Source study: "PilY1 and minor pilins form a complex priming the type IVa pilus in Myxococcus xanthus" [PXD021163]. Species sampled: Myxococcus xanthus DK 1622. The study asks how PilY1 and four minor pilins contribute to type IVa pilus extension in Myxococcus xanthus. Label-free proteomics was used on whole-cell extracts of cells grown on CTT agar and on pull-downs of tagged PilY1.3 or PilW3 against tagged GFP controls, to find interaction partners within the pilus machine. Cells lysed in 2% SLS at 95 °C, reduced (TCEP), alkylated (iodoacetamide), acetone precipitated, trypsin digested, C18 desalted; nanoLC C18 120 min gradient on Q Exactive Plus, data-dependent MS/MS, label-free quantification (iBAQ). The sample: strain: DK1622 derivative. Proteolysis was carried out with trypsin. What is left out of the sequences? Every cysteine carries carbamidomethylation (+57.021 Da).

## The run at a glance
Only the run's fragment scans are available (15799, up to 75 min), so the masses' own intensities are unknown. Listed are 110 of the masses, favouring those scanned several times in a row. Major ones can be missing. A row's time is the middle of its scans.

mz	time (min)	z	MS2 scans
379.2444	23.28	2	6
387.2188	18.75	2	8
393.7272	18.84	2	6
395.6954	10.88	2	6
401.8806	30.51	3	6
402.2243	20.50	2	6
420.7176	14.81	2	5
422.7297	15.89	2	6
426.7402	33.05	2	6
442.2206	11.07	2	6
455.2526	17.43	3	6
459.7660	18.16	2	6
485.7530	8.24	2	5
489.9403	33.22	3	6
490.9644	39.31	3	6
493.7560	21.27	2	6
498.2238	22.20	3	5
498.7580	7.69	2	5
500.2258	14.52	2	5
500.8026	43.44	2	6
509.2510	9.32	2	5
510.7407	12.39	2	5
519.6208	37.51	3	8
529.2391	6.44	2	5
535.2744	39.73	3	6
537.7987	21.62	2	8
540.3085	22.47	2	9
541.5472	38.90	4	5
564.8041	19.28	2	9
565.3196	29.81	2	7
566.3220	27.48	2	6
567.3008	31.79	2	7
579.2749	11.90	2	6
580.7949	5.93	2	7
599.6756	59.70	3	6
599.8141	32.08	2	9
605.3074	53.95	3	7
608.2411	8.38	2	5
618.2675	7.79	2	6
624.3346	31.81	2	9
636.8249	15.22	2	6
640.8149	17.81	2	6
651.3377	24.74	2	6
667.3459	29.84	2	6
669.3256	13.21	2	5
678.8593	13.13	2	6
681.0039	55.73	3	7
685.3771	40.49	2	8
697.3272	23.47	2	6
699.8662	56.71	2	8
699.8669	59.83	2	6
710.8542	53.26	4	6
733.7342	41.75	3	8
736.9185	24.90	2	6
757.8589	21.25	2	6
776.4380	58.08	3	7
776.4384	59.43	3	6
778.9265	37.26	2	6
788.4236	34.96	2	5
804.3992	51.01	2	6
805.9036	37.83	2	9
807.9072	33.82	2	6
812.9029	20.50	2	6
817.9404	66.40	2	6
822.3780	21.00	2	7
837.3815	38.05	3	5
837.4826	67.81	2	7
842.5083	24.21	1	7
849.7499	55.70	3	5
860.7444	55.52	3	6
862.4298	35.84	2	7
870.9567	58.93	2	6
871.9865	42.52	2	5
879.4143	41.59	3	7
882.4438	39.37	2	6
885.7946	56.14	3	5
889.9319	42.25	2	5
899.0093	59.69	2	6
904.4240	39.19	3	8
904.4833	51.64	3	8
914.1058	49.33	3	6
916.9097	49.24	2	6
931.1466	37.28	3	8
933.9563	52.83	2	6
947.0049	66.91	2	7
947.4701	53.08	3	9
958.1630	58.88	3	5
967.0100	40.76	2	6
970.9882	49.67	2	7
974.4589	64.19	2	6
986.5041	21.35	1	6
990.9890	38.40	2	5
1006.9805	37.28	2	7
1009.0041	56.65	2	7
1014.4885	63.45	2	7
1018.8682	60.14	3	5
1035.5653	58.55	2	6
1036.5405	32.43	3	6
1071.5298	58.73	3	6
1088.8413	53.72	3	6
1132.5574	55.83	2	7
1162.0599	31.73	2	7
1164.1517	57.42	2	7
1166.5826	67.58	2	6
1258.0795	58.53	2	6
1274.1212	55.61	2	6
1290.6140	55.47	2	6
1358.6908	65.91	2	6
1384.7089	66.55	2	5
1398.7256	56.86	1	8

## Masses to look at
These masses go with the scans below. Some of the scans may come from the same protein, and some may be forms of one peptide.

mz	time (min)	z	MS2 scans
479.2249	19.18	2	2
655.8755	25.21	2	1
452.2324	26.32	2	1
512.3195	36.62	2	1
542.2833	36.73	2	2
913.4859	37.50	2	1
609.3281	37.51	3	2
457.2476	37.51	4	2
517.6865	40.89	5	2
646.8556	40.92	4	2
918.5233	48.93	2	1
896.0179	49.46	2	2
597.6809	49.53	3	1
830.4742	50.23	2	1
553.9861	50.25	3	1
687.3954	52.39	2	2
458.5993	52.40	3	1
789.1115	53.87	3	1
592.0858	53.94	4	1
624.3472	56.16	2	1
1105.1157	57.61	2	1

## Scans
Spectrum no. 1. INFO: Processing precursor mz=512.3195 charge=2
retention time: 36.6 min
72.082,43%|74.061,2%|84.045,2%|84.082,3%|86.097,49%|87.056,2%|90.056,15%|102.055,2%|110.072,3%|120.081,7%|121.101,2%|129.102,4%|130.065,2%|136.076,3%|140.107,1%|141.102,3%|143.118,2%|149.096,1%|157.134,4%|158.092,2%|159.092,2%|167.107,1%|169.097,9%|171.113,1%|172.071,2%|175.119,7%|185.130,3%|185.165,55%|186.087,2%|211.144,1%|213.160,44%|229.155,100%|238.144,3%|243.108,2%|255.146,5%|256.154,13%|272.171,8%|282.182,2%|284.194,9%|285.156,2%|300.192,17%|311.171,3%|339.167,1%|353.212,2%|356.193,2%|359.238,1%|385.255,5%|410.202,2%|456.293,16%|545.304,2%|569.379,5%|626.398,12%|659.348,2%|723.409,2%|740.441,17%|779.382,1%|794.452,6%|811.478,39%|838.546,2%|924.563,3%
Labelled peaks: 175.12 = y1 +R, 272.17 = y2 +P, 385.26 = y3 +L, 456.29 = y4 +A, 569.38 = y5 +L, 626.40 = y6 +G, 740.44 = y7 +N, 811.48 = y8 +A, 924.56 = y9 +L, 213.16 = b2 +VL, 284.19 = b3 +A, 158.09 = y1-NH3, 255.15 = y2-NH3, 723.41 = y7-NH3, 794.45 = y8-NH3, 185.17 = a2, 143.12 = GL-CO internal, 157.13 = LA-CO internal, 171.11 = GL internal, 172.07 = NG internal, 185.13 = LA internal, 186.09 = AN internal, 211.14 = LP internal, 243.11 = ANG internal, 282.18 = ALP internal, 285.16 = NGL internal, 356.19 = LANG internal, 72.08 = imm. V, 86.10 = imm. L/I, 87.06 = imm. N
Best match: VLANGLALPR
Conf.: secure, 99%
Protein: 3-dehydroquinate synthase (MXAN_3521, Q1D6K8)

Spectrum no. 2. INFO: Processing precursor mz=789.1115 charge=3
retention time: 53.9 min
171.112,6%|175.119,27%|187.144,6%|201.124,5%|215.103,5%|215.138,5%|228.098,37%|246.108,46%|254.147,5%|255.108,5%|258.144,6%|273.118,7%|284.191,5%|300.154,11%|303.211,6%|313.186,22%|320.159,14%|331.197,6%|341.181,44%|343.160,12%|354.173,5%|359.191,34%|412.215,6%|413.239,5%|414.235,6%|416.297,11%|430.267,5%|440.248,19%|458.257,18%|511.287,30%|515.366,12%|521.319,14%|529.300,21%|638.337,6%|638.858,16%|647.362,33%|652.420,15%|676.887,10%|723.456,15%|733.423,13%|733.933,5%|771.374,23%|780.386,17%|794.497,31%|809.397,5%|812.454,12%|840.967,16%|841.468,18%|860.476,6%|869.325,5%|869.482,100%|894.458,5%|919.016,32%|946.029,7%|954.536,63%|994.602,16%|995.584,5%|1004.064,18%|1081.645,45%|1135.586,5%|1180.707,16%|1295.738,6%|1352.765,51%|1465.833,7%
Labelled peaks: 175.12 = y1 +R, 303.21 = y2 +K, 416.30 = y3 +L, 515.37 = y4 +V, 652.42 = y5 +H, 723.46 = y6 +A, 794.50 = y7 +A, 994.60 = y9 +TV, 1081.65 = y10 +S, 1180.71 = y11 +V, 1295.74 = y12 +D, 1352.77 = y13 +G, 676.89 = y13(2+), 1465.83 = y14 +I, 733.42 = y14(2+), 812.45 = y16(2+) +GT, 840.97 = y17(2+) +G, 869.48 = y18(2+) +G, 919.02 = y19(2+) +V, 954.54 = y20(2+) +A, 1004.06 = y21(2+) +V, 246.11 = b3 +SGT, 359.19 = b4 +L, 458.26 = b5 +V, 529.30 = b6 +A, 860.48 = y18-H2O(2+), 946.03 = y20-NH3(2+), 228.10 = b3-H2O, 341.18 = b4-H2O, 440.25 = b5-H2O, 511.29 = b6-H2O, 331.20 = a4, 430.27 = a5, 171.11 = VA internal, 187.14 = TL-CO internal, 201.12 = TV internal, 215.10 = DV internal, 215.14 = TL internal, 273.12 = GGGT internal, 841.47 = y17(2+) iso1
Best match: SGTLVAVGGGTIGDVSTVAAHVLKR
Conf.: secure, 99%
Protein: 3-dehydroquinate synthase (MXAN_3521, Q1D6K8)

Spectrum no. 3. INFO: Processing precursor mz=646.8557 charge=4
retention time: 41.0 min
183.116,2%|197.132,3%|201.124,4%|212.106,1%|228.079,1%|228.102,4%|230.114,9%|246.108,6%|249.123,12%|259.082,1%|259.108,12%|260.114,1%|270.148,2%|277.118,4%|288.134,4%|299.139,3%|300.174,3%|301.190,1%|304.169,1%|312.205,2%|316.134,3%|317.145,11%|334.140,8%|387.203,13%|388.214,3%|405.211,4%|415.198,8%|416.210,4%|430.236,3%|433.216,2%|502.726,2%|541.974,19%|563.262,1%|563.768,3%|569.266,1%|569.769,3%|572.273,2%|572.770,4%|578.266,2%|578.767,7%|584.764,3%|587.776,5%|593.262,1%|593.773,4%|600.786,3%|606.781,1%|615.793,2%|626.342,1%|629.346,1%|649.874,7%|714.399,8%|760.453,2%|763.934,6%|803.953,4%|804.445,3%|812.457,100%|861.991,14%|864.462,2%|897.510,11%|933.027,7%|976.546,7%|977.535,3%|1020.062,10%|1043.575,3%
Labelled peaks: 312.21 = y5(2+), 760.45 = y6 +H, 1043.58 = y9 +PGE, 649.87 = y11(2+) +VR, 714.40 = y12(2+) +E, 763.93 = y13(2+) +V, 812.46 = y14(2+) +P, 541.97 = y14(3+), 861.99 = y15(2+) +V, 897.51 = y16(2+) +A, 933.03 = y17(2+) +A, 976.55 = y18(2+) +S, 1020.06 = y19(2+) +S, 277.12 = b2 +EF, 334.14 = b3 +G, 259.11 = b2-H2O, 415.20 = b4-H2O, 249.12 = a2, 201.12 = LS internal, 230.11 = SAA internal, 246.11 = SSA internal, 317.15 = SSAA internal
Best match: EFGVLSSAAVPVEVRPGEHHLVVR
Conf.: secure, 99%
Protein: PEGA domain-containing protein (MXAN_5738, Q1D0E8)

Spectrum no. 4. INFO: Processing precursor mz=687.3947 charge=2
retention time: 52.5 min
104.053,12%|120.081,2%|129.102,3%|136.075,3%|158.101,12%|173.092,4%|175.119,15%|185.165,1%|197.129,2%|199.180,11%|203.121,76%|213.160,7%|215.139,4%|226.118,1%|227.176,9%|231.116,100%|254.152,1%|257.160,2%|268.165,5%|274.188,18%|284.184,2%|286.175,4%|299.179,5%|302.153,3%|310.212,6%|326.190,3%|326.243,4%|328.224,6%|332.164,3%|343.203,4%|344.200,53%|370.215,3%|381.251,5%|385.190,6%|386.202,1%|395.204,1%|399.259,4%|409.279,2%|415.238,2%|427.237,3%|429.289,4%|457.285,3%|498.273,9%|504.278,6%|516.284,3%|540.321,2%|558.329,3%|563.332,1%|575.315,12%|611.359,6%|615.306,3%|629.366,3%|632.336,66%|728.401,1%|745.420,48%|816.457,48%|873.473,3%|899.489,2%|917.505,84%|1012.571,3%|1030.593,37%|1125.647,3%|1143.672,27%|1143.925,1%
Labelled peaks: 175.12 = y1 +R, 274.19 = y2 +V, 504.28 = y4 +TE, 575.32 = y5 +A, 632.34 = y6 +G, 745.42 = y7 +I, 816.46 = y8 +A, 917.51 = y9 +T, 1030.59 = y10 +L, 1143.67 = y11 +L, 231.12 = b2 +MV, 344.20 = b3 +L, 457.29 = b4 +L, 558.33 = b5 +T, 629.37 = b6 +A, 257.16 = y2-NH3, 386.20 = y3-NH3, 615.31 = y6-NH3, 899.49 = y9-H2O, 1012.57 = y10-H2O, 563.33 = y11-H2O(2+), 326.19 = b3-H2O, 540.32 = b5-H2O, 611.36 = b6-H2O, 203.12 = a2, 429.29 = a4, 173.09 = TA internal, 185.17 = VL-CO internal, 197.13 = LT-H2O internal, 199.18 = LL-CO internal, 213.16 = VL internal, 215.14 = LT internal, 227.18 = LL internal, 268.17 = LTA-H2O internal, 286.18 = LTA internal, 310.21 = LLT-H2O internal, 326.24 = VLL internal, 328.22 = LLT internal, 399.26 = LLTA internal, 104.05 = imm. M
Best match: MVLLTAIGATEVR
Conf.: secure, 99%
Protein: 3-dehydroquinate synthase (MXAN_3521, Q1D6K8)

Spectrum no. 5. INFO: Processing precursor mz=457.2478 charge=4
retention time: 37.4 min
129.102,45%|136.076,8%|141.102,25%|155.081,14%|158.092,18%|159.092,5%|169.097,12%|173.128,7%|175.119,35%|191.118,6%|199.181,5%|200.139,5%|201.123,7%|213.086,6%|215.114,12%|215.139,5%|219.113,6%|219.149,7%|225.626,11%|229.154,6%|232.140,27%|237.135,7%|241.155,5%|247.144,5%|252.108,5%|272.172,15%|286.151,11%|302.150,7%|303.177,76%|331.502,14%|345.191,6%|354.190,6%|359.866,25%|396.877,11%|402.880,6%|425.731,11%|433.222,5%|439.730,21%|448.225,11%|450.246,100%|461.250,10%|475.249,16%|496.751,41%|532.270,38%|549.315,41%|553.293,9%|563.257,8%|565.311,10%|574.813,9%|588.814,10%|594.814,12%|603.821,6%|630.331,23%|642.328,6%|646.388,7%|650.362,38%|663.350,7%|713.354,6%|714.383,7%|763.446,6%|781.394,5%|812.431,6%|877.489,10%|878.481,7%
Labelled peaks: 175.12 = y1 +R, 232.14 = y2 +G, 303.18 = y3 +A, 450.25 = y4 +F, 225.63 = y4(2+), 549.32 = y5 +V, 650.36 = y6 +T, 763.45 = y7 +I, 877.49 = y8 +N, 663.35 = y12(2+), 553.29 = y15(3+) +GFK, 169.10 = b2 +AP, 812.43 = b8, 475.25 = b9(2+) +H, 532.27 = b10(2+) +N, 588.81 = b11(2+) +I, 158.09 = y1-NH3, 215.11 = y2-NH3, 286.15 = y3-NH3, 433.22 = y4-NH3, 630.33 = b12-H2O(2+), 141.10 = a2, 155.08 = PG internal, 173.13 = TV-CO internal, 191.12 = FA-CO internal, 201.12 = TV internal, 213.09 = PD internal, 215.14 = IT internal, 219.11 = FA internal, 219.15 = VF-CO internal, 237.14 = VH internal, 247.14 = VF internal, 252.11 = HN internal, 302.15 = PGF internal, 563.26 = PDVHN internal, 642.33 = PGFKPD internal
Best match: APGFKPDVHNITVFAGR
Conf.: secure, 99%
Protein: PEGA domain-containing protein (MXAN_5738, Q1D0E8)

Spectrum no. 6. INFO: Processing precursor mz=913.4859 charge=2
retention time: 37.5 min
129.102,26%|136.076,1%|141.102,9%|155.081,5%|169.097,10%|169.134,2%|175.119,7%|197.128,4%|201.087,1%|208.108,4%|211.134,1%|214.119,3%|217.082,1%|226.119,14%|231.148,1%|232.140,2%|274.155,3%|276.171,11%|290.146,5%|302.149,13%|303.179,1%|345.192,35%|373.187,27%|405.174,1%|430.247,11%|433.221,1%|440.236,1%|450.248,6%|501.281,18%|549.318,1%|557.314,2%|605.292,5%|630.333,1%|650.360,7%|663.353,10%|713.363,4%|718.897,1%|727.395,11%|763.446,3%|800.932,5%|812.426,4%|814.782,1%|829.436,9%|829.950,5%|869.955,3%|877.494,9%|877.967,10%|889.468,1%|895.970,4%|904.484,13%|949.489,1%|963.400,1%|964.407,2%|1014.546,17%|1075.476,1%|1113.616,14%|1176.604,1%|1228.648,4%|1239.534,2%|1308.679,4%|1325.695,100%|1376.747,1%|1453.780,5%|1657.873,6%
The same neutral mass as scan 5, in a different charge state and at about the same time. Recurring here: scan 5's y2, y3, y4, y5, y6, y7, y8 and y12(2+).
Labelled peaks: 175.12 = y1 +R, 232.14 = y2 +G, 303.18 = y3 +A, 450.25 = y4 +F, 549.32 = y5 +V, 650.36 = y6 +T, 763.45 = y7 +I, 877.49 = y8 +N, 1014.55 = y9 +H, 1113.62 = y10 +V, 557.31 = y10(2+), 1228.65 = y11 +D, 1325.70 = y12 +P, 663.35 = y12(2+), 1453.78 = y13 +K, 727.40 = y13(2+), 800.93 = y14(2+) +F, 1657.87 = y15 +G, 829.44 = y15(2+), 877.97 = y16(2+) +P, 169.10 = b2 +AP, 226.12 = b3 +G, 373.19 = b4 +F, 501.28 = b5 +K, 713.36 = b7 +PD, 812.43 = b8 +V, 949.49 = b9 +H, 1176.60 = b11 +NI, 1376.75 = b13 +TV, 433.22 = y4-NH3, 430.25 = y8-H2O(2+), 1308.68 = y12-NH3, 718.90 = y13-NH3(2+), 208.11 = b3-H2O, 630.33 = b12-H2O(2+), 141.10 = a2, 345.19 = a4, 904.48 = precursor-H2O(2+), 155.08 = PG internal, 276.17 = FK internal, 302.15 = PGF internal
Best match: APGFKPDVHNITVFAGR
Conf.: secure, 99%
Protein: PEGA domain-containing protein (MXAN_5738, Q1D0E8)

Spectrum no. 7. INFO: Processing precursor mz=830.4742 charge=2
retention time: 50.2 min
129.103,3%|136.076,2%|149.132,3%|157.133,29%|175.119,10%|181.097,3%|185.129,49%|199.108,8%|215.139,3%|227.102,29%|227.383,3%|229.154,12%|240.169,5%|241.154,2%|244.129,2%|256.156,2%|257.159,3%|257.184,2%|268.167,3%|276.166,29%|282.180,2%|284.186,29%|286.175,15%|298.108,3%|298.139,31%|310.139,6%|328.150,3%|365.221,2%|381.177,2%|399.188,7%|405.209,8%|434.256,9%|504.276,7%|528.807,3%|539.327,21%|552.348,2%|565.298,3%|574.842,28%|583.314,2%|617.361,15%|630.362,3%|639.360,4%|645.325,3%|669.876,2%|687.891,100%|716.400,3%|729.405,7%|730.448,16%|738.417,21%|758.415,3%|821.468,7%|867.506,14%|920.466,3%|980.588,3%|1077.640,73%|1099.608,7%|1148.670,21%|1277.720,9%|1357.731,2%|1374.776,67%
Labelled peaks: 175.12 = y1 +R, 276.17 = y2 +T, 405.21 = y3 +E, 504.28 = y4 +V, 617.36 = y5 +L, 730.45 = y6 +L, 867.51 = y7 +H, 434.26 = y7(2+), 980.59 = y8 +L, 1077.64 = y9 +P, 539.33 = y9(2+), 1148.67 = y10 +A, 574.84 = y10(2+), 1277.72 = y11 +E, 639.36 = y11(2+), 1374.78 = y12 +P, 687.89 = y12(2+), 738.42 = y13(2+) +T, 185.13 = b2 +AL, 286.18 = b3 +T, 583.31 = b6 +PEA, 630.36 = y11-H2O(2+), 729.41 = y13-H2O(2+), 268.17 = b3-H2O, 365.22 = b4-H2O, 565.30 = b6-H2O, 157.13 = a2, 821.47 = precursor-H2O(2+), 181.10 = TP-H2O internal, 199.11 = TP internal, 215.14 = LT internal, 227.10 = PE internal, 282.18 = APL internal, 298.14 = PEA internal, 310.14 = TPE-H2O internal, 328.15 = TPE internal, 399.19 = TPEA internal
Best match: ALTPEAPLHLLVETR
Conf.: secure, 99%
Protein: Alpha-amylase (MXAN_5374, Q1D1E9)

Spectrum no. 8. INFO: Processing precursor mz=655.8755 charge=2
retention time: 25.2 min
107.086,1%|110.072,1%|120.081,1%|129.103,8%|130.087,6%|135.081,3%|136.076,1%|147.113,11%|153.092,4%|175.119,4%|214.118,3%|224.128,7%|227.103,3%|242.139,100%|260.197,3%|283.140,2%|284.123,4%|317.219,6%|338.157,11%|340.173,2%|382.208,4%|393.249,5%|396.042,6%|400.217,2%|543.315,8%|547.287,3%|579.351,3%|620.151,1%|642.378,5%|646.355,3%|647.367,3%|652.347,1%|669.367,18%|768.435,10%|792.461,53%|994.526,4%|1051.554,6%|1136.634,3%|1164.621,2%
Labelled peaks: 147.11 = y1 +K, 260.20 = y2 +L, 317.22 = y3 +G, 543.32 = y5 +PE, 642.38 = y6 +V, 669.37 = b7, 768.44 = b8 +V, 994.53 = b10 +PE, 1051.55 = b11 +G, 1164.62 = b12 +L, 129.10 = y1-H2O, 130.09 = y1-NH3, 1136.63 = y12-H2O, 652.35 = b7-NH3, 647.37 = precursor-NH3(2+), 284.12 = PEG internal
Best match: RAGVVADVPEGLK
Conf.: probable, 90%
Protein: Alpha-amylase (MXAN_5374, Q1D1E9)

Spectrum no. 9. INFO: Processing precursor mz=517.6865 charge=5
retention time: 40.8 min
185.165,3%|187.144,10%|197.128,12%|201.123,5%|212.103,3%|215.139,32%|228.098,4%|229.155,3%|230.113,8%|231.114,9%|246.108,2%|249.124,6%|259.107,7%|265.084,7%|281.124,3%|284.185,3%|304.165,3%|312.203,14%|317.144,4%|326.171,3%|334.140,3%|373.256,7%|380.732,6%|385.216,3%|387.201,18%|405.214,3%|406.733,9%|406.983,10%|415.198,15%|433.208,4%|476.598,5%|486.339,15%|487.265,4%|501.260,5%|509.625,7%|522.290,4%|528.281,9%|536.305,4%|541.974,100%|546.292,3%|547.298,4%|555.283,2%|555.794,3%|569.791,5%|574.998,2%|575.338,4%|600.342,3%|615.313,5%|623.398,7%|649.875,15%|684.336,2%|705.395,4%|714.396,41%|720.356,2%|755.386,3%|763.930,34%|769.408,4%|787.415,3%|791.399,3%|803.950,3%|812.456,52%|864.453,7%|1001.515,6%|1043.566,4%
Same neutral mass as scan 3, in a different charge state and at about the same time. Recurring here: scan 3's b3, y5(2+), y9, y11(2+), y12(2+), y13(2+), y14(2+) and y14(3+).
Labelled peaks: 373.26 = y3 +VVR, 486.34 = y4 +L, 623.40 = y5 +H, 312.20 = y5(2+), 380.73 = y6(2+) +H, 1043.57 = y9 +PGE, 522.29 = y9(2+), 600.34 = y10(2+) +R, 649.88 = y11(2+) +V, 714.40 = y12(2+) +E, 476.60 = y12(3+), 763.93 = y13(2+) +V, 509.63 = y13(3+), 812.46 = y14(2+) +P, 541.97 = y14(3+), 575.00 = y15(3+) +V, 334.14 = b3 +EFG, 433.21 = b4 +V, 546.29 = b5 +L, 720.36 = b7 +SS, 791.40 = b8 +A, 705.40 = y12-H2O(2+), 803.95 = y14-NH3(2+), 259.11 = b2-H2O, 415.20 = b4-H2O, 528.28 = b5-H2O, 615.31 = b6-H2O, 249.12 = a2, 405.21 = a4, 197.13 = VP internal, 201.12 = LS internal, 212.10 = SAA-H2O internal, 228.10 = SSA-H2O internal, 230.11 = SAA internal, 246.11 = SSA internal, 304.17 = FGV internal, 317.14 = SSAA internal, 326.17 = PVE internal, 385.22 = EVR internal, 575.34 = y15(3+) iso1
Best match: EFGVLSSAAVPVEVRPGEHHLVVR
Conf.: secure, 99%
Protein: PEGA domain-containing protein (MXAN_5738, Q1D0E8)

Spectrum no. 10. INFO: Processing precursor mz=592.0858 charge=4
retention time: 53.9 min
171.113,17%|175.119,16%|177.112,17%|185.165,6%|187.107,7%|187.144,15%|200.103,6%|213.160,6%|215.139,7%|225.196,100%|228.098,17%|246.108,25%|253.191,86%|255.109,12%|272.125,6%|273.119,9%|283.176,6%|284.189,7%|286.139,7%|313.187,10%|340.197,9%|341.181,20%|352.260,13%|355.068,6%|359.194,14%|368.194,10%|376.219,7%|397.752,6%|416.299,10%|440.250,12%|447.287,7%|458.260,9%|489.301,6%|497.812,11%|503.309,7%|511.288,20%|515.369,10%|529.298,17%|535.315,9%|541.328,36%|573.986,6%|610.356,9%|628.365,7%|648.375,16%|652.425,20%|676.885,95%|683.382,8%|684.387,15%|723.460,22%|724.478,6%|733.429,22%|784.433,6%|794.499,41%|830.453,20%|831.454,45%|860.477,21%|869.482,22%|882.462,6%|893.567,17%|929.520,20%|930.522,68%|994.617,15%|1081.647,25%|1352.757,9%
The same neutral mass as scan 2, in a different charge state and at about the same time. Shared peaks include scan 2's y6, y7, y9, y10, y13, y13(2+), y14(2+) and y18(2+).
Labelled peaks: 175.12 = y1 +R, 416.30 = y3 +LK, 515.37 = y4 +V, 652.43 = y5 +H, 723.46 = y6 +A, 794.50 = y7 +A, 397.75 = y7(2+), 893.57 = y8 +V, 447.29 = y8(2+), 994.62 = y9 +T, 497.81 = y9(2+), 1081.65 = y10 +S, 541.33 = y10(2+), 648.38 = y12(2+) +DV, 1352.76 = y13 +G, 676.89 = y13(2+), 733.43 = y14(2+) +I, 869.48 = y18(2+), 246.11 = b3 +SGT, 359.19 = b4 +L, 458.26 = b5 +V, 529.30 = b6 +A, 628.37 = b7 +V, 489.30 = y9-NH3(2+), 860.48 = y18-H2O(2+), 228.10 = b3-H2O, 341.18 = b4-H2O, 440.25 = b5-H2O, 511.29 = b6-H2O, 610.36 = b7-H2O, 882.46 = b11-H2O, 171.11 = VA internal, 185.17 = LV-CO internal, 187.11 = VS internal, 187.14 = TL-CO internal, 213.16 = LV internal, 215.14 = TL internal, 272.13 = GDV internal, 273.12 = GGGT internal, 286.14 = IGD internal
Best match: SGTLVAVGGGTIGDVSTVAAHVLKR
Conf.: secure, 99%
Protein: 3-dehydroquinate synthase (MXAN_3521, Q1D6K8)

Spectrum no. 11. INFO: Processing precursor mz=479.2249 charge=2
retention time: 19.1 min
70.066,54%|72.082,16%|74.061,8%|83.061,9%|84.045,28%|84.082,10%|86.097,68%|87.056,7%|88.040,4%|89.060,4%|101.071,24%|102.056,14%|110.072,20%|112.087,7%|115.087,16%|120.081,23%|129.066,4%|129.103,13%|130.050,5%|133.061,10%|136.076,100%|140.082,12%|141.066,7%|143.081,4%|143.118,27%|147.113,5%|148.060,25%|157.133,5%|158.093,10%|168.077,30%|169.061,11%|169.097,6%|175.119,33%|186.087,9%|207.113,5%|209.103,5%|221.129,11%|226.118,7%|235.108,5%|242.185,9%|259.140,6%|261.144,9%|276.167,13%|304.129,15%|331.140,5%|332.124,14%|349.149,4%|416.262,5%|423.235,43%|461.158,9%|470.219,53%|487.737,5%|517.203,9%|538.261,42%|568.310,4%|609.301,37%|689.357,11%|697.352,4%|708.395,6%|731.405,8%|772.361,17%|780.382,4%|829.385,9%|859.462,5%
Labelled peaks: 175.12 = y1 +R, 276.17 = y2 +T, 423.24 = y3 +F, 538.26 = y4 +D, 609.30 = y5 +A, 772.36 = y6 +Y, 829.39 = y7 +G, 186.09 = b2 +QG, 349.15 = b3 +Y, 259.14 = y2-NH3, 168.08 = b2-H2O, 169.06 = b2-NH3, 331.14 = b3-H2O, 332.12 = b3-NH3, 517.20 = b5-H2O, 101.07 = a1, 158.09 = a2, 470.22 = precursor-H2O(2+), 207.11 = YA-CO internal, 235.11 = YA internal, 74.06 = imm. T, 84.05 = imm. Q-NH3, 88.04 = imm. D, 112.09 = imm. R-NH3, 120.08 = imm. F, 136.08 = imm. Y
Best match: QGYADFTR
Conf.: secure, 99%
Protein: PEGA domain-containing protein (MXAN_5738, Q1D0E8)

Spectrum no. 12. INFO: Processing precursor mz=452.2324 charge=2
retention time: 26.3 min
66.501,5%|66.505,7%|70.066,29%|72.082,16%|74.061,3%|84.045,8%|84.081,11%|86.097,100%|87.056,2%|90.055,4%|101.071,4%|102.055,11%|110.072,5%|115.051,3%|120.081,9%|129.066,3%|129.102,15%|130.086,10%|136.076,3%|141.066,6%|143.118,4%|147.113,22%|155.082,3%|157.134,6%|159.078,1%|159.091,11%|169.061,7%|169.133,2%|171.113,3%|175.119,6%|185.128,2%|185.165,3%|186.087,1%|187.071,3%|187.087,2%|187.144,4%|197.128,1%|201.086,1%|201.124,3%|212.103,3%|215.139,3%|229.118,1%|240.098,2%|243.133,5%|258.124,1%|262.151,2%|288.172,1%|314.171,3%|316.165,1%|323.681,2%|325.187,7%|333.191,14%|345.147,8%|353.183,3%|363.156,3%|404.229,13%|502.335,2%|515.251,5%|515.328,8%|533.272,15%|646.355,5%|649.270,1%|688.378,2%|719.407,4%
Labelled peaks: 147.11 = y1 +K, 333.19 = y2 +W, 404.23 = y3 +A, 533.27 = y4 +E, 646.36 = y5 +L, 323.68 = y5(2+), 187.07 = b2 +EG, 129.10 = y1-H2O, 130.09 = y1-NH3, 316.17 = y2-NH3, 169.06 = b2-H2O, 240.10 = b3-H2O, 353.18 = b4-H2O, 102.06 = a1, 159.08 = a2, 101.07 = GA-CO internal, 129.07 = GA internal, 157.13 = AL-CO internal, 185.13 = AL internal, 201.09 = EA internal, 215.14 = LE-CO internal, 243.13 = LE internal, 258.12 = AW internal, 314.17 = ALE internal, 84.05 = imm. E-H2O, 84.08 = imm. K-NH3, 86.10 = imm. L/I, 159.09 = imm. W
Best match: EGALEAWK
Conf.: secure, 98%
Protein: 3-dehydroquinate synthase (MXAN_3521, Q1D6K8)

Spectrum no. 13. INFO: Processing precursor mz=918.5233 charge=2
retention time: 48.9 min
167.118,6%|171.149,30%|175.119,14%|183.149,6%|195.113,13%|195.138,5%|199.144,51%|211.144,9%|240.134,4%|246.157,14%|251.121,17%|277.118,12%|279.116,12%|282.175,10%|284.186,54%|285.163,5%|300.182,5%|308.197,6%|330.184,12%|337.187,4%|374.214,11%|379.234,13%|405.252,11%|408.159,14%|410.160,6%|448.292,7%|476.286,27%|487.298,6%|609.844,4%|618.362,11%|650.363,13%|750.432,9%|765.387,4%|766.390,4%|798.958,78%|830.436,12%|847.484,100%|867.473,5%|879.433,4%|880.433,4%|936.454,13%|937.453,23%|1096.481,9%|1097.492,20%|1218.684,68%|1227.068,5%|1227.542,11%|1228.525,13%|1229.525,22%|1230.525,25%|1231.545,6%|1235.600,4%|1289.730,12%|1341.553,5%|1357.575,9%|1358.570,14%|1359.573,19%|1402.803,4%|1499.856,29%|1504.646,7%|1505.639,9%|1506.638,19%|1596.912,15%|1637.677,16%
Labelled peaks: 175.12 = y1 +R, 1218.68 = y12, 609.84 = y12(2+), 1289.73 = y13 +A, 1402.80 = y14 +L, 1499.86 = y15 +P, 750.43 = y15(2+), 1596.91 = y16 +P, 798.96 = y16(2+), 847.48 = y17(2+) +P, 240.13 = b3 +AAP, 337.19 = b4 +P, 618.36 = b7 +PLA, 308.20 = PPL internal, 379.23 = PPLA internal, 405.25 = PPPL internal, 476.29 = PPPLA internal
Best match: AAPPPLAPSGTVVAVAYVR
Conf.: probable, 90%
Protein: Alpha-amylase (MXAN_5374, Q1D1E9)

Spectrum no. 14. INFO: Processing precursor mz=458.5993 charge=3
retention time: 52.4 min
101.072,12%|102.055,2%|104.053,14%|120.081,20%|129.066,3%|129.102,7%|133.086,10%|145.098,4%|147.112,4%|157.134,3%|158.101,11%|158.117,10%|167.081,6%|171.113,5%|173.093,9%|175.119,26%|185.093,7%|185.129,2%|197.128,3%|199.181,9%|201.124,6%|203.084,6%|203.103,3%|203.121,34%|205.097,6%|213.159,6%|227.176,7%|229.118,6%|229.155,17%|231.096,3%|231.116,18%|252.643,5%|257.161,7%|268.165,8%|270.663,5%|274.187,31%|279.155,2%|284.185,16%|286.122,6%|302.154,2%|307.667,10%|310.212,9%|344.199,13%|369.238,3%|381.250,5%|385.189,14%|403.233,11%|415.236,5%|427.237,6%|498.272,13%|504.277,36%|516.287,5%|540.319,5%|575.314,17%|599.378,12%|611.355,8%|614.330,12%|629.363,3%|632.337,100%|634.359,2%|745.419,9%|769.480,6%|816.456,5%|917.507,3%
The same neutral mass as scan 4, at another charge and at about the same time. The peaks in common include that scan's y1, y2, y4, y5, y6, y7, y8 and y9.
Labelled peaks: 175.12 = y1 +R, 274.19 = y2 +V, 403.23 = y3 +E, 504.28 = y4 +T, 252.64 = y4(2+), 575.31 = y5 +A, 632.34 = y6 +G, 745.42 = y7 +I, 816.46 = y8 +A, 917.51 = y9 +T, 231.12 = b2 +MV, 344.20 = b3 +L, 629.36 = b6 +LTA, 257.16 = y2-NH3, 279.16 = y5-H2O(2+), 614.33 = y6-H2O, 307.67 = y6-H2O(2+), 540.32 = b5-H2O, 611.36 = b6-H2O, 203.12 = a2, 101.07 = GA-CO internal, 129.07 = GA internal, 145.10 = TA-CO internal, 157.13 = AI-CO internal, 171.11 = IG internal, 173.09 = TA internal, 185.13 = AI internal, 199.18 = LL-CO internal, 201.12 = EV-CO internal, 203.10 = TE-CO internal, 213.16 = VL internal, 227.18 = LL internal, 229.12 = EV internal, 231.10 = TE internal, 102.06 = imm. E, 104.05 = imm. M
Best match: MVLLTAIGATEVR
Conf.: secure, 99%
Protein: 3-dehydroquinate synthase (MXAN_3521, Q1D6K8)

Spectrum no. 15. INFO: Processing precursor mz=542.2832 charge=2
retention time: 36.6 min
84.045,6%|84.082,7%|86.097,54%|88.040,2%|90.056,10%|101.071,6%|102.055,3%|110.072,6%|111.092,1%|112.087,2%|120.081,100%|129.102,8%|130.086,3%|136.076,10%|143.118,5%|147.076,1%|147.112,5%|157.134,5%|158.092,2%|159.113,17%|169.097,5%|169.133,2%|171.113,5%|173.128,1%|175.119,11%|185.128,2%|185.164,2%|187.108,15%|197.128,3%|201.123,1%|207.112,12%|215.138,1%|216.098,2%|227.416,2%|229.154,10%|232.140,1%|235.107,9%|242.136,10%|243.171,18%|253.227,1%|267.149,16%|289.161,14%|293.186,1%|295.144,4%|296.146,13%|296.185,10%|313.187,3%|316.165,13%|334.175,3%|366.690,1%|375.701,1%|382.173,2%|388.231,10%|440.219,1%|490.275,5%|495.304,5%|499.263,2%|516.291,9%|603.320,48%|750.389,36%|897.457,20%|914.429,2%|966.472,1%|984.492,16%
Labelled peaks: 175.12 = y1 +R, 232.14 = y2 +G, 289.16 = y3 +G, 388.23 = y4 +V, 516.29 = y5 +Q, 603.32 = y6 +S, 750.39 = y7 +F, 375.70 = y7(2+), 897.46 = y8 +F, 984.49 = y9 +S, 187.11 = b2 +VS, 334.18 = b3 +F, 158.09 = y1-NH3, 499.26 = y5-NH3, 366.69 = y7-H2O(2+), 966.47 = y9-H2O, 169.10 = b2-H2O, 316.17 = b3-H2O, 159.11 = a2, 207.11 = SF-CO internal, 216.10 = SQ internal, 235.11 = SF internal, 267.15 = FF-CO internal, 295.14 = FF internal, 382.17 = SFF internal, 84.05 = imm. Q-NH3, 101.07 = imm. Q, 112.09 = imm. R-NH3, 120.08 = imm. F
Best match: VSFFSQVGGR
Conf.: secure, 99%
Protein: Alpha-amylase (MXAN_5374, Q1D1E9)

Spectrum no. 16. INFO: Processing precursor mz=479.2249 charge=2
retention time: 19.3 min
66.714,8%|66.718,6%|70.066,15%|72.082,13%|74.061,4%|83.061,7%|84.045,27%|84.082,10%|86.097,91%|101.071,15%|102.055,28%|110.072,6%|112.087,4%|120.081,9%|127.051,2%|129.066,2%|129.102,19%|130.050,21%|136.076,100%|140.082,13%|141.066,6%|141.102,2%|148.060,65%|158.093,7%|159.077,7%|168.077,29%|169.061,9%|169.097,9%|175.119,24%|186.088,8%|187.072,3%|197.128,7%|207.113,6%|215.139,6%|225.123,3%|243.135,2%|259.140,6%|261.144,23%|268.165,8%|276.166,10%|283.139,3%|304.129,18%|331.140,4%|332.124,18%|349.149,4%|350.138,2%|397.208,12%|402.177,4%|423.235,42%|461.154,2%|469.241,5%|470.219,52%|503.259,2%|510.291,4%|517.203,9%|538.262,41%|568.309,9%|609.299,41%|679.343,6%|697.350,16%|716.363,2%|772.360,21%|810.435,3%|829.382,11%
Same precursor as scan 11 and at about the same time. Recurring here: scan 11's b3, y1, y2, y3, y4, y5, y6 and y7.
Labelled peaks: 175.12 = y1 +R, 276.17 = y2 +T, 423.24 = y3 +F, 538.26 = y4 +D, 609.30 = y5 +A, 772.36 = y6 +Y, 829.38 = y7 +G, 186.09 = b2 +QG, 349.15 = b3 +Y, 259.14 = y2-NH3, 168.08 = b2-H2O, 169.06 = b2-NH3, 331.14 = b3-H2O, 332.12 = b3-NH3, 402.18 = b4-H2O, 517.20 = b5-H2O, 101.07 = a1, 158.09 = a2, 470.22 = precursor-H2O(2+), 159.08 = AD-CO internal, 187.07 = AD internal, 74.06 = imm. T, 84.05 = imm. Q-NH3, 112.09 = imm. R-NH3, 120.08 = imm. F, 136.08 = imm. Y
Best match: QGYADFTR
Conf.: secure, 99%
Protein: PEGA domain-containing protein (MXAN_5738, Q1D0E8)

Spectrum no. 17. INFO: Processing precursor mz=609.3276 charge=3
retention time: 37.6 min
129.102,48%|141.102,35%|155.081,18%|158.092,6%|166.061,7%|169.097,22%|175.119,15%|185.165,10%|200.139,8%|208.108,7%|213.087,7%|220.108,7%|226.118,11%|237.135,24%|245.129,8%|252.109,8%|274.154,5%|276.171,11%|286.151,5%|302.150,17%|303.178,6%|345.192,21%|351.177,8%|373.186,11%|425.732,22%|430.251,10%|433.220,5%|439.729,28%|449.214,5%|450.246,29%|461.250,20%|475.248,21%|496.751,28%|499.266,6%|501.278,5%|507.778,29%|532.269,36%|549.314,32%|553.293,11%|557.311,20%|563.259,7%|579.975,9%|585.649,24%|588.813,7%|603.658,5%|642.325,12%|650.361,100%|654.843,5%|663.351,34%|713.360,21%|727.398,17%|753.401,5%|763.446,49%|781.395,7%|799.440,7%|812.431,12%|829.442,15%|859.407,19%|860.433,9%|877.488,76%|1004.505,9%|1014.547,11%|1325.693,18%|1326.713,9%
The same neutral mass as scan 5, at another charge and at about the same time. Shared peaks include scan 5's y1, y3, y4, y5, y6, y7, y8 and y12(2+).
Labelled peaks: 175.12 = y1 +R, 303.18 = y3 +AG, 450.25 = y4 +F, 549.31 = y5 +V, 650.36 = y6 +T, 763.45 = y7 +I, 877.49 = y8 +N, 1014.55 = y9 +H, 507.78 = y9(2+), 557.31 = y10(2+) +V, 1325.69 = y12 +PD, 663.35 = y12(2+), 727.40 = y13(2+) +K, 829.44 = y15(2+) +GF, 585.65 = y16(3+) +P, 169.10 = b2 +AP, 226.12 = b3 +G, 373.19 = b4 +F, 501.28 = b5 +K, 713.36 = b7 +PD, 812.43 = b8 +V, 475.25 = b9(2+) +H, 532.27 = b10(2+) +N, 588.81 = b11(2+) +I, 158.09 = y1-NH3, 286.15 = y3-NH3, 433.22 = y4-NH3, 499.27 = y9-NH3(2+), 654.84 = y12-NH3(2+), 208.11 = b3-H2O, 753.40 = b14-H2O(2+), 141.10 = a2, 345.19 = a4, 603.66 = precursor-NH3(3+), 155.08 = PG internal, 213.09 = PD internal, 237.14 = VH internal, 252.11 = HN internal, 276.17 = FK internal, 302.15 = PGF internal, 351.18 = VHN internal, 449.21 = PDVH internal, 563.26 = PDVHN internal, 642.33 = PGFKPD internal
Best match: APGFKPDVHNITVFAGR
Conf.: secure, 99%
Protein: PEGA domain-containing protein (MXAN_5738, Q1D0E8)

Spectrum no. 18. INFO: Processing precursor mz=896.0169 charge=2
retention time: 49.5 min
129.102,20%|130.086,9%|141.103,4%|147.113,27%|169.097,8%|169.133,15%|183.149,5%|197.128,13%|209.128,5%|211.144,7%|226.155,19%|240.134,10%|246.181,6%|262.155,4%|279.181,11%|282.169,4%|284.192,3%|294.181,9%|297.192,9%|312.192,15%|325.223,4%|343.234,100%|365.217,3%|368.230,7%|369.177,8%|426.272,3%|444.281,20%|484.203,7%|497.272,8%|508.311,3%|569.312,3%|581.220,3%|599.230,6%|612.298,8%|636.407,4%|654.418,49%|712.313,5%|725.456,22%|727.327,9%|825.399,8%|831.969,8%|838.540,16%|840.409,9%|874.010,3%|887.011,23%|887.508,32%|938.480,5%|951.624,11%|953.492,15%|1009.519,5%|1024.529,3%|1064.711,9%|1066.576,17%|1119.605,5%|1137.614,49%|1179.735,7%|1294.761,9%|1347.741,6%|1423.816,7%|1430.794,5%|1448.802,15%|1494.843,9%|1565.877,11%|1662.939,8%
Labelled peaks: 147.11 = y1 +K, 246.18 = y2 +V, 343.23 = y3 +P, 444.28 = y4 +T, 654.42 = y6 +PL, 725.46 = y7 +A, 838.54 = y8 +L, 951.62 = y9 +L, 1064.71 = y10 +L, 1179.74 = y11 +D, 1294.76 = y12 +D, 1423.82 = y13 +E, 1494.84 = y14 +A, 1565.88 = y15 +A, 1662.94 = y16 +P, 831.97 = y16(2+), 226.16 = b2 +KP, 297.19 = b3 +A, 368.23 = b4 +A, 497.27 = b5 +E, 612.30 = b6 +D, 727.33 = b7 +D, 840.41 = b8 +L, 953.49 = b9 +L, 1066.58 = b10 +L, 1137.61 = b11 +A, 569.31 = b11(2+), 1347.74 = b13 +PL, 1448.80 = b14 +T, 129.10 = y1-H2O, 130.09 = y1-NH3, 325.22 = y3-H2O, 426.27 = y4-H2O, 636.41 = y6-H2O, 209.13 = b2-NH3, 279.18 = b3-H2O, 1119.61 = b11-H2O, 1430.79 = b14-H2O, 887.01 = precursor-H2O(2+), 887.51 = precursor-NH3(2+), 141.10 = PA-CO internal, 169.10 = PA internal, 169.13 = PV-CO internal, 183.15 = PL-CO internal, 197.13 = PV internal, 211.14 = PL internal, 240.13 = PAA internal, 294.18 = PLT-H2O internal, 312.19 = PLT internal, 369.18 = PAAE internal, 484.20 = PAAED internal, 508.31 = PLTPV internal, 599.23 = PAAEDD internal
Best match: KPAAEDDLLLAPLTPVK
Conf.: secure, 99%
Protein: PEGA domain-containing protein (MXAN_5738, Q1D0E8)

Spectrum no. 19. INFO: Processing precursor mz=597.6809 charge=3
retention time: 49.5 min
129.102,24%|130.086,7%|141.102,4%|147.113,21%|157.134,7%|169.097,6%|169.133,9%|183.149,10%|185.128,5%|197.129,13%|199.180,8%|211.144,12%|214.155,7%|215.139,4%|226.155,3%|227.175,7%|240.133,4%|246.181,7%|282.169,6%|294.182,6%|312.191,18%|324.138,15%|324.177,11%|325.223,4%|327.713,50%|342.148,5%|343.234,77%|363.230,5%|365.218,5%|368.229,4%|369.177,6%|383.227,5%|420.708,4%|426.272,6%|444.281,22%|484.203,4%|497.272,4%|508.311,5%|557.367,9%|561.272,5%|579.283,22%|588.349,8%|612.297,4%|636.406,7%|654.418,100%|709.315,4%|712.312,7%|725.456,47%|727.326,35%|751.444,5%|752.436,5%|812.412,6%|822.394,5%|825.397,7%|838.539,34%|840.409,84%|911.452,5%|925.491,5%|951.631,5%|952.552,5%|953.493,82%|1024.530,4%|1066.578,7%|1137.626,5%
Same neutral mass as scan 18, in a different charge state and at about the same time. Shared peaks include scan 18's y1, y2, y3, y4, y6, y7, y8 and y9.
Labelled peaks: 147.11 = y1 +K, 246.18 = y2 +V, 343.23 = y3 +P, 444.28 = y4 +T, 557.37 = y5 +L, 654.42 = y6 +P, 327.71 = y6(2+), 725.46 = y7 +A, 363.23 = y7(2+), 838.54 = y8 +L, 951.63 = y9 +L, 226.16 = b2 +KP, 368.23 = b4 +AA, 497.27 = b5 +E, 612.30 = b6 +D, 727.33 = b7 +D, 840.41 = b8 +L, 420.71 = b8(2+), 953.49 = b9 +L, 1066.58 = b10 +L, 129.10 = y1-H2O, 130.09 = y1-NH3, 325.22 = y3-H2O, 426.27 = y4-H2O, 636.41 = y6-H2O, 240.13 = b5-H2O(2+), 709.32 = b7-H2O, 822.39 = b8-H2O, 812.41 = a8, 141.10 = PA-CO internal, 157.13 = LA-CO internal, 169.10 = PA internal, 169.13 = PV-CO internal, 183.15 = PL-CO internal, 185.13 = LA internal, 197.13 = PV internal, 199.18 = LL-CO internal, 211.14 = PL internal, 215.14 = LT internal, 227.18 = LL internal, 294.18 = PLT-H2O internal, 312.19 = PLT internal, 369.18 = PAAE internal, 383.23 = APLT internal, 484.20 = PAAED internal, 508.31 = PLTPV internal
Best match: KPAAEDDLLLAPLTPVK
Conf.: secure, 99%
Protein: PEGA domain-containing protein (MXAN_5738, Q1D0E8)

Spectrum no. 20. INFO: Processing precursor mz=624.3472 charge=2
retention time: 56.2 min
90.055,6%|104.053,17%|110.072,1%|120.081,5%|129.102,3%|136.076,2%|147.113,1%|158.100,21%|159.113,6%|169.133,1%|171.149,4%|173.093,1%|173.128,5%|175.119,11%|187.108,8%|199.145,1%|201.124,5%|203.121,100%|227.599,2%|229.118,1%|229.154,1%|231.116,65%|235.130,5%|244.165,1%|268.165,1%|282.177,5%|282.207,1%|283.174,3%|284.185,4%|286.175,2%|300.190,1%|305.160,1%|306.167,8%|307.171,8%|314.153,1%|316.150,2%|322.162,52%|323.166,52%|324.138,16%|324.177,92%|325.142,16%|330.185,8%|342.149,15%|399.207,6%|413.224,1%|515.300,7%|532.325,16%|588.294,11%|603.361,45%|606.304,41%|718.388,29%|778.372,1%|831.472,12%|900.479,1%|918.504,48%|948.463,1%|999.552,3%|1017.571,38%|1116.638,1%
Labelled peaks: 175.12 = y1 +R, 532.33 = y4 +PLF, 603.36 = y5 +A, 718.39 = y6 +D, 831.47 = y7 +L, 918.50 = y8 +S, 1017.57 = y9 +V, 1116.64 = y10 +V, 231.12 = b2 +MV, 330.19 = b3 +V, 305.16 = y2-NH3, 515.30 = y4-NH3, 399.21 = b4-H2O, 203.12 = a2, 159.11 = VS-CO internal, 171.15 = VV-CO internal, 173.13 = SL-CO internal, 187.11 = VS internal, 199.15 = VV internal, 201.12 = SL internal, 229.12 = LD internal, 268.17 = VVS-H2O internal, 286.18 = VVS internal, 300.19 = VSL internal, 316.15 = SLD internal, 104.05 = imm. M, 120.08 = imm. F
Best match: MVVSLDAPLFR
Conf.: secure, 99%
Protein: 3-dehydroquinate synthase (MXAN_3521, Q1D6K8)

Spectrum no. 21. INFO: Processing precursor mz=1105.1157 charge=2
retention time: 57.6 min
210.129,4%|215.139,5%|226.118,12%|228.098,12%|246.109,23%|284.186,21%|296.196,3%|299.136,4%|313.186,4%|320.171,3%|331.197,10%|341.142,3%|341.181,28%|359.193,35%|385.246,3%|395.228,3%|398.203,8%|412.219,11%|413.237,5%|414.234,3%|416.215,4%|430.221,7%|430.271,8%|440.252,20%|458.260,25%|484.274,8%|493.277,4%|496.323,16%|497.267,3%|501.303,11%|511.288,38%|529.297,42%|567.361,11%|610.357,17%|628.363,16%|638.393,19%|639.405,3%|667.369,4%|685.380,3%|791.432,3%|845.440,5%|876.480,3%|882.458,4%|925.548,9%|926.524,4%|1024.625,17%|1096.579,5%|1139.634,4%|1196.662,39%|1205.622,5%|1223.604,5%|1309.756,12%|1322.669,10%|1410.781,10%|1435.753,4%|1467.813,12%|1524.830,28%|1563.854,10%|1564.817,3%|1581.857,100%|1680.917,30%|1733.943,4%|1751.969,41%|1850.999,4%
Relative to scan 2, the neutral mass is about 156.10 Da lighter. Shared peaks include that scan's b3, b4, b5 and b6. Moved by the same mass: that scan's y5 to 496.32 (y4 here), y6 to 567.36 (y5 here), y7 to 638.39 (y6 here), y10 to 925.55 (y9 here), y11 to 1024.63 (y10 here).
Labelled peaks: 496.32 = y4, 567.36 = y5 +A, 638.39 = y6 +A, 925.55 = y9 +STV, 1024.63 = y10 +V, 1139.63 = y11 +D, 1196.66 = y12 +G, 1309.76 = y13 +I, 1410.78 = y14 +T, 1467.81 = y15 +G, 1524.83 = y16 +G, 1581.86 = y17 +G, 791.43 = y17(2+), 1680.92 = y18 +V, 1751.97 = y19 +A, 876.48 = y19(2+), 1851.00 = y20 +V, 246.11 = b3 +SGT, 359.19 = b4 +L, 458.26 = b5 +V, 529.30 = b6 +A, 628.36 = b7 +V, 685.38 = b8 +G, 1563.85 = y17-H2O, 1564.82 = y17-NH3, 1733.94 = y19-H2O, 228.10 = b3-H2O, 341.18 = b4-H2O, 440.25 = b5-H2O, 511.29 = b6-H2O, 610.36 = b7-H2O, 667.37 = b8-H2O, 882.46 = b11-H2O, 331.20 = a4, 501.30 = a6, 1096.58 = precursor-NH3(2+), 215.14 = TL internal, 385.25 = TLVA internal
Best match: SGTLVAVGGGTIGDVSTVAAHVLK
Conf.: secure, 99%
Protein: 3-dehydroquinate synthase (MXAN_3521, Q1D6K8)

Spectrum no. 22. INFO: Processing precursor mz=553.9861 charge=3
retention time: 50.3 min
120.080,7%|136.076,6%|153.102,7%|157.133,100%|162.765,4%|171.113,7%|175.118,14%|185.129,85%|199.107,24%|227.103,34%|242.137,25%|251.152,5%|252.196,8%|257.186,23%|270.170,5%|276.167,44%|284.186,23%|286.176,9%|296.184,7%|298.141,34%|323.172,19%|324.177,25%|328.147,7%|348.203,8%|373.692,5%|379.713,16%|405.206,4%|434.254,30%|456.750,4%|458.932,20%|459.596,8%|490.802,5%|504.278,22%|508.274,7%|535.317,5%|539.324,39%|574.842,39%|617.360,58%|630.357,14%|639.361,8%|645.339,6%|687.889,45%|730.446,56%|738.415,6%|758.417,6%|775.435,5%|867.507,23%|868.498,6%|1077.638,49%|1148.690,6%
The same neutral mass as scan 7, at another charge and at about the same time. The peaks in common include that scan's y7(2+), y9, y9(2+), y10, y10(2+), y11(2+), y12(2+) and y13(2+).
Labelled peaks: 175.12 = y1 +R, 276.17 = y2 +T, 405.21 = y3 +E, 504.28 = y4 +V, 617.36 = y5 +L, 730.45 = y6 +L, 867.51 = y7 +H, 434.25 = y7(2+), 490.80 = y8(2+) +L, 1077.64 = y9 +P, 539.32 = y9(2+), 1148.69 = y10 +A, 574.84 = y10(2+), 639.36 = y11(2+) +E, 687.89 = y12(2+) +P, 458.93 = y12(3+), 738.42 = y13(2+) +T, 185.13 = b2 +AL, 286.18 = b3 +T, 630.36 = y11-H2O(2+), 775.44 = b8-H2O, 456.75 = b9-H2O(2+), 157.13 = a2, 171.11 = TP-CO internal, 199.11 = TP internal, 227.10 = PE internal, 251.15 = LH internal, 298.14 = PEA internal, 348.20 = PLH internal, 508.27 = PEAPL internal, 645.34 = PEAPLH internal
Best match: ALTPEAPLHLLVETR
Conf.: secure, 99%
Protein: Alpha-amylase (MXAN_5374, Q1D1E9)

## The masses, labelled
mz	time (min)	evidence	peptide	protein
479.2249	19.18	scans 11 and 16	QGYADFTR	PEGA domain-containing protein (Q1D0E8)
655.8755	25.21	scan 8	RAGVVADVPEGLK	Alpha-amylase (Q1D1E9)
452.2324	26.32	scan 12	EGALEAWK	3-dehydroquinate synthase (Q1D6K8)
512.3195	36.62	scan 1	VLANGLALPR	3-dehydroquinate synthase (Q1D6K8)
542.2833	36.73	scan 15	VSFFSQVGGR	Alpha-amylase (Q1D1E9)
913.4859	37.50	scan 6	APGFKPDVHNITVFAGR	PEGA domain-containing protein (Q1D0E8)
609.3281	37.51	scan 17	APGFKPDVHNITVFAGR	PEGA domain-containing protein (Q1D0E8)
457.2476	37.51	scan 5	APGFKPDVHNITVFAGR	PEGA domain-containing protein (Q1D0E8)
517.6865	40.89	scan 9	EFGVLSSAAVPVEVRPGEHHLVVR	PEGA domain-containing protein (Q1D0E8)
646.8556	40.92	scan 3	EFGVLSSAAVPVEVRPGEHHLVVR	PEGA domain-containing protein (Q1D0E8)
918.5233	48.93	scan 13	AAPPPLAPSGTVVAVAYVR	Alpha-amylase (Q1D1E9)
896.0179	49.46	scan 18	KPAAEDDLLLAPLTPVK	PEGA domain-containing protein (Q1D0E8)
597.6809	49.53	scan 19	KPAAEDDLLLAPLTPVK	PEGA domain-containing protein (Q1D0E8)
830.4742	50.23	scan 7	ALTPEAPLHLLVETR	Alpha-amylase (Q1D1E9)
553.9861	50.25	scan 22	ALTPEAPLHLLVETR	Alpha-amylase (Q1D1E9)
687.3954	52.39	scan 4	MVLLTAIGATEVR	3-dehydroquinate synthase (Q1D6K8)
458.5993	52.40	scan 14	MVLLTAIGATEVR	3-dehydroquinate synthase (Q1D6K8)
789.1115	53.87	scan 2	SGTLVAVGGGTIGDVSTVAAHVLKR	3-dehydroquinate synthase (Q1D6K8)
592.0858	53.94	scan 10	SGTLVAVGGGTIGDVSTVAAHVLKR	3-dehydroquinate synthase (Q1D6K8)
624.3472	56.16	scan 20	MVVSLDAPLFR	3-dehydroquinate synthase (Q1D6K8)
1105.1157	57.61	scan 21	SGTLVAVGGGTIGDVSTVAAHVLK	3-dehydroquinate synthase (Q1D6K8)

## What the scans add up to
- Scans 1, 2, 4, 10, 12, 14, 20 and 21: 6 peptides of 3-dehydroquinate synthase (MXAN_3521, Q1D6K8). These scans cover residues 45-79, 143-161 and 294-306 of its 326 residues.
- Scans 3, 5, 6, 9, 11, 16, 17, 18 and 19: 4 peptides of PEGA domain-containing protein (MXAN_5738, Q1D0E8). These scans cover residues 65-81, 103-126, 128-135 and 197-213 of its 345 residues.
- Scans 7, 8, 13, 15 and 22: 4 peptides of Alpha-amylase (MXAN_5374, Q1D1E9). These scans cover residues 29-47, 52-64 and 105-129 of its 789 residues.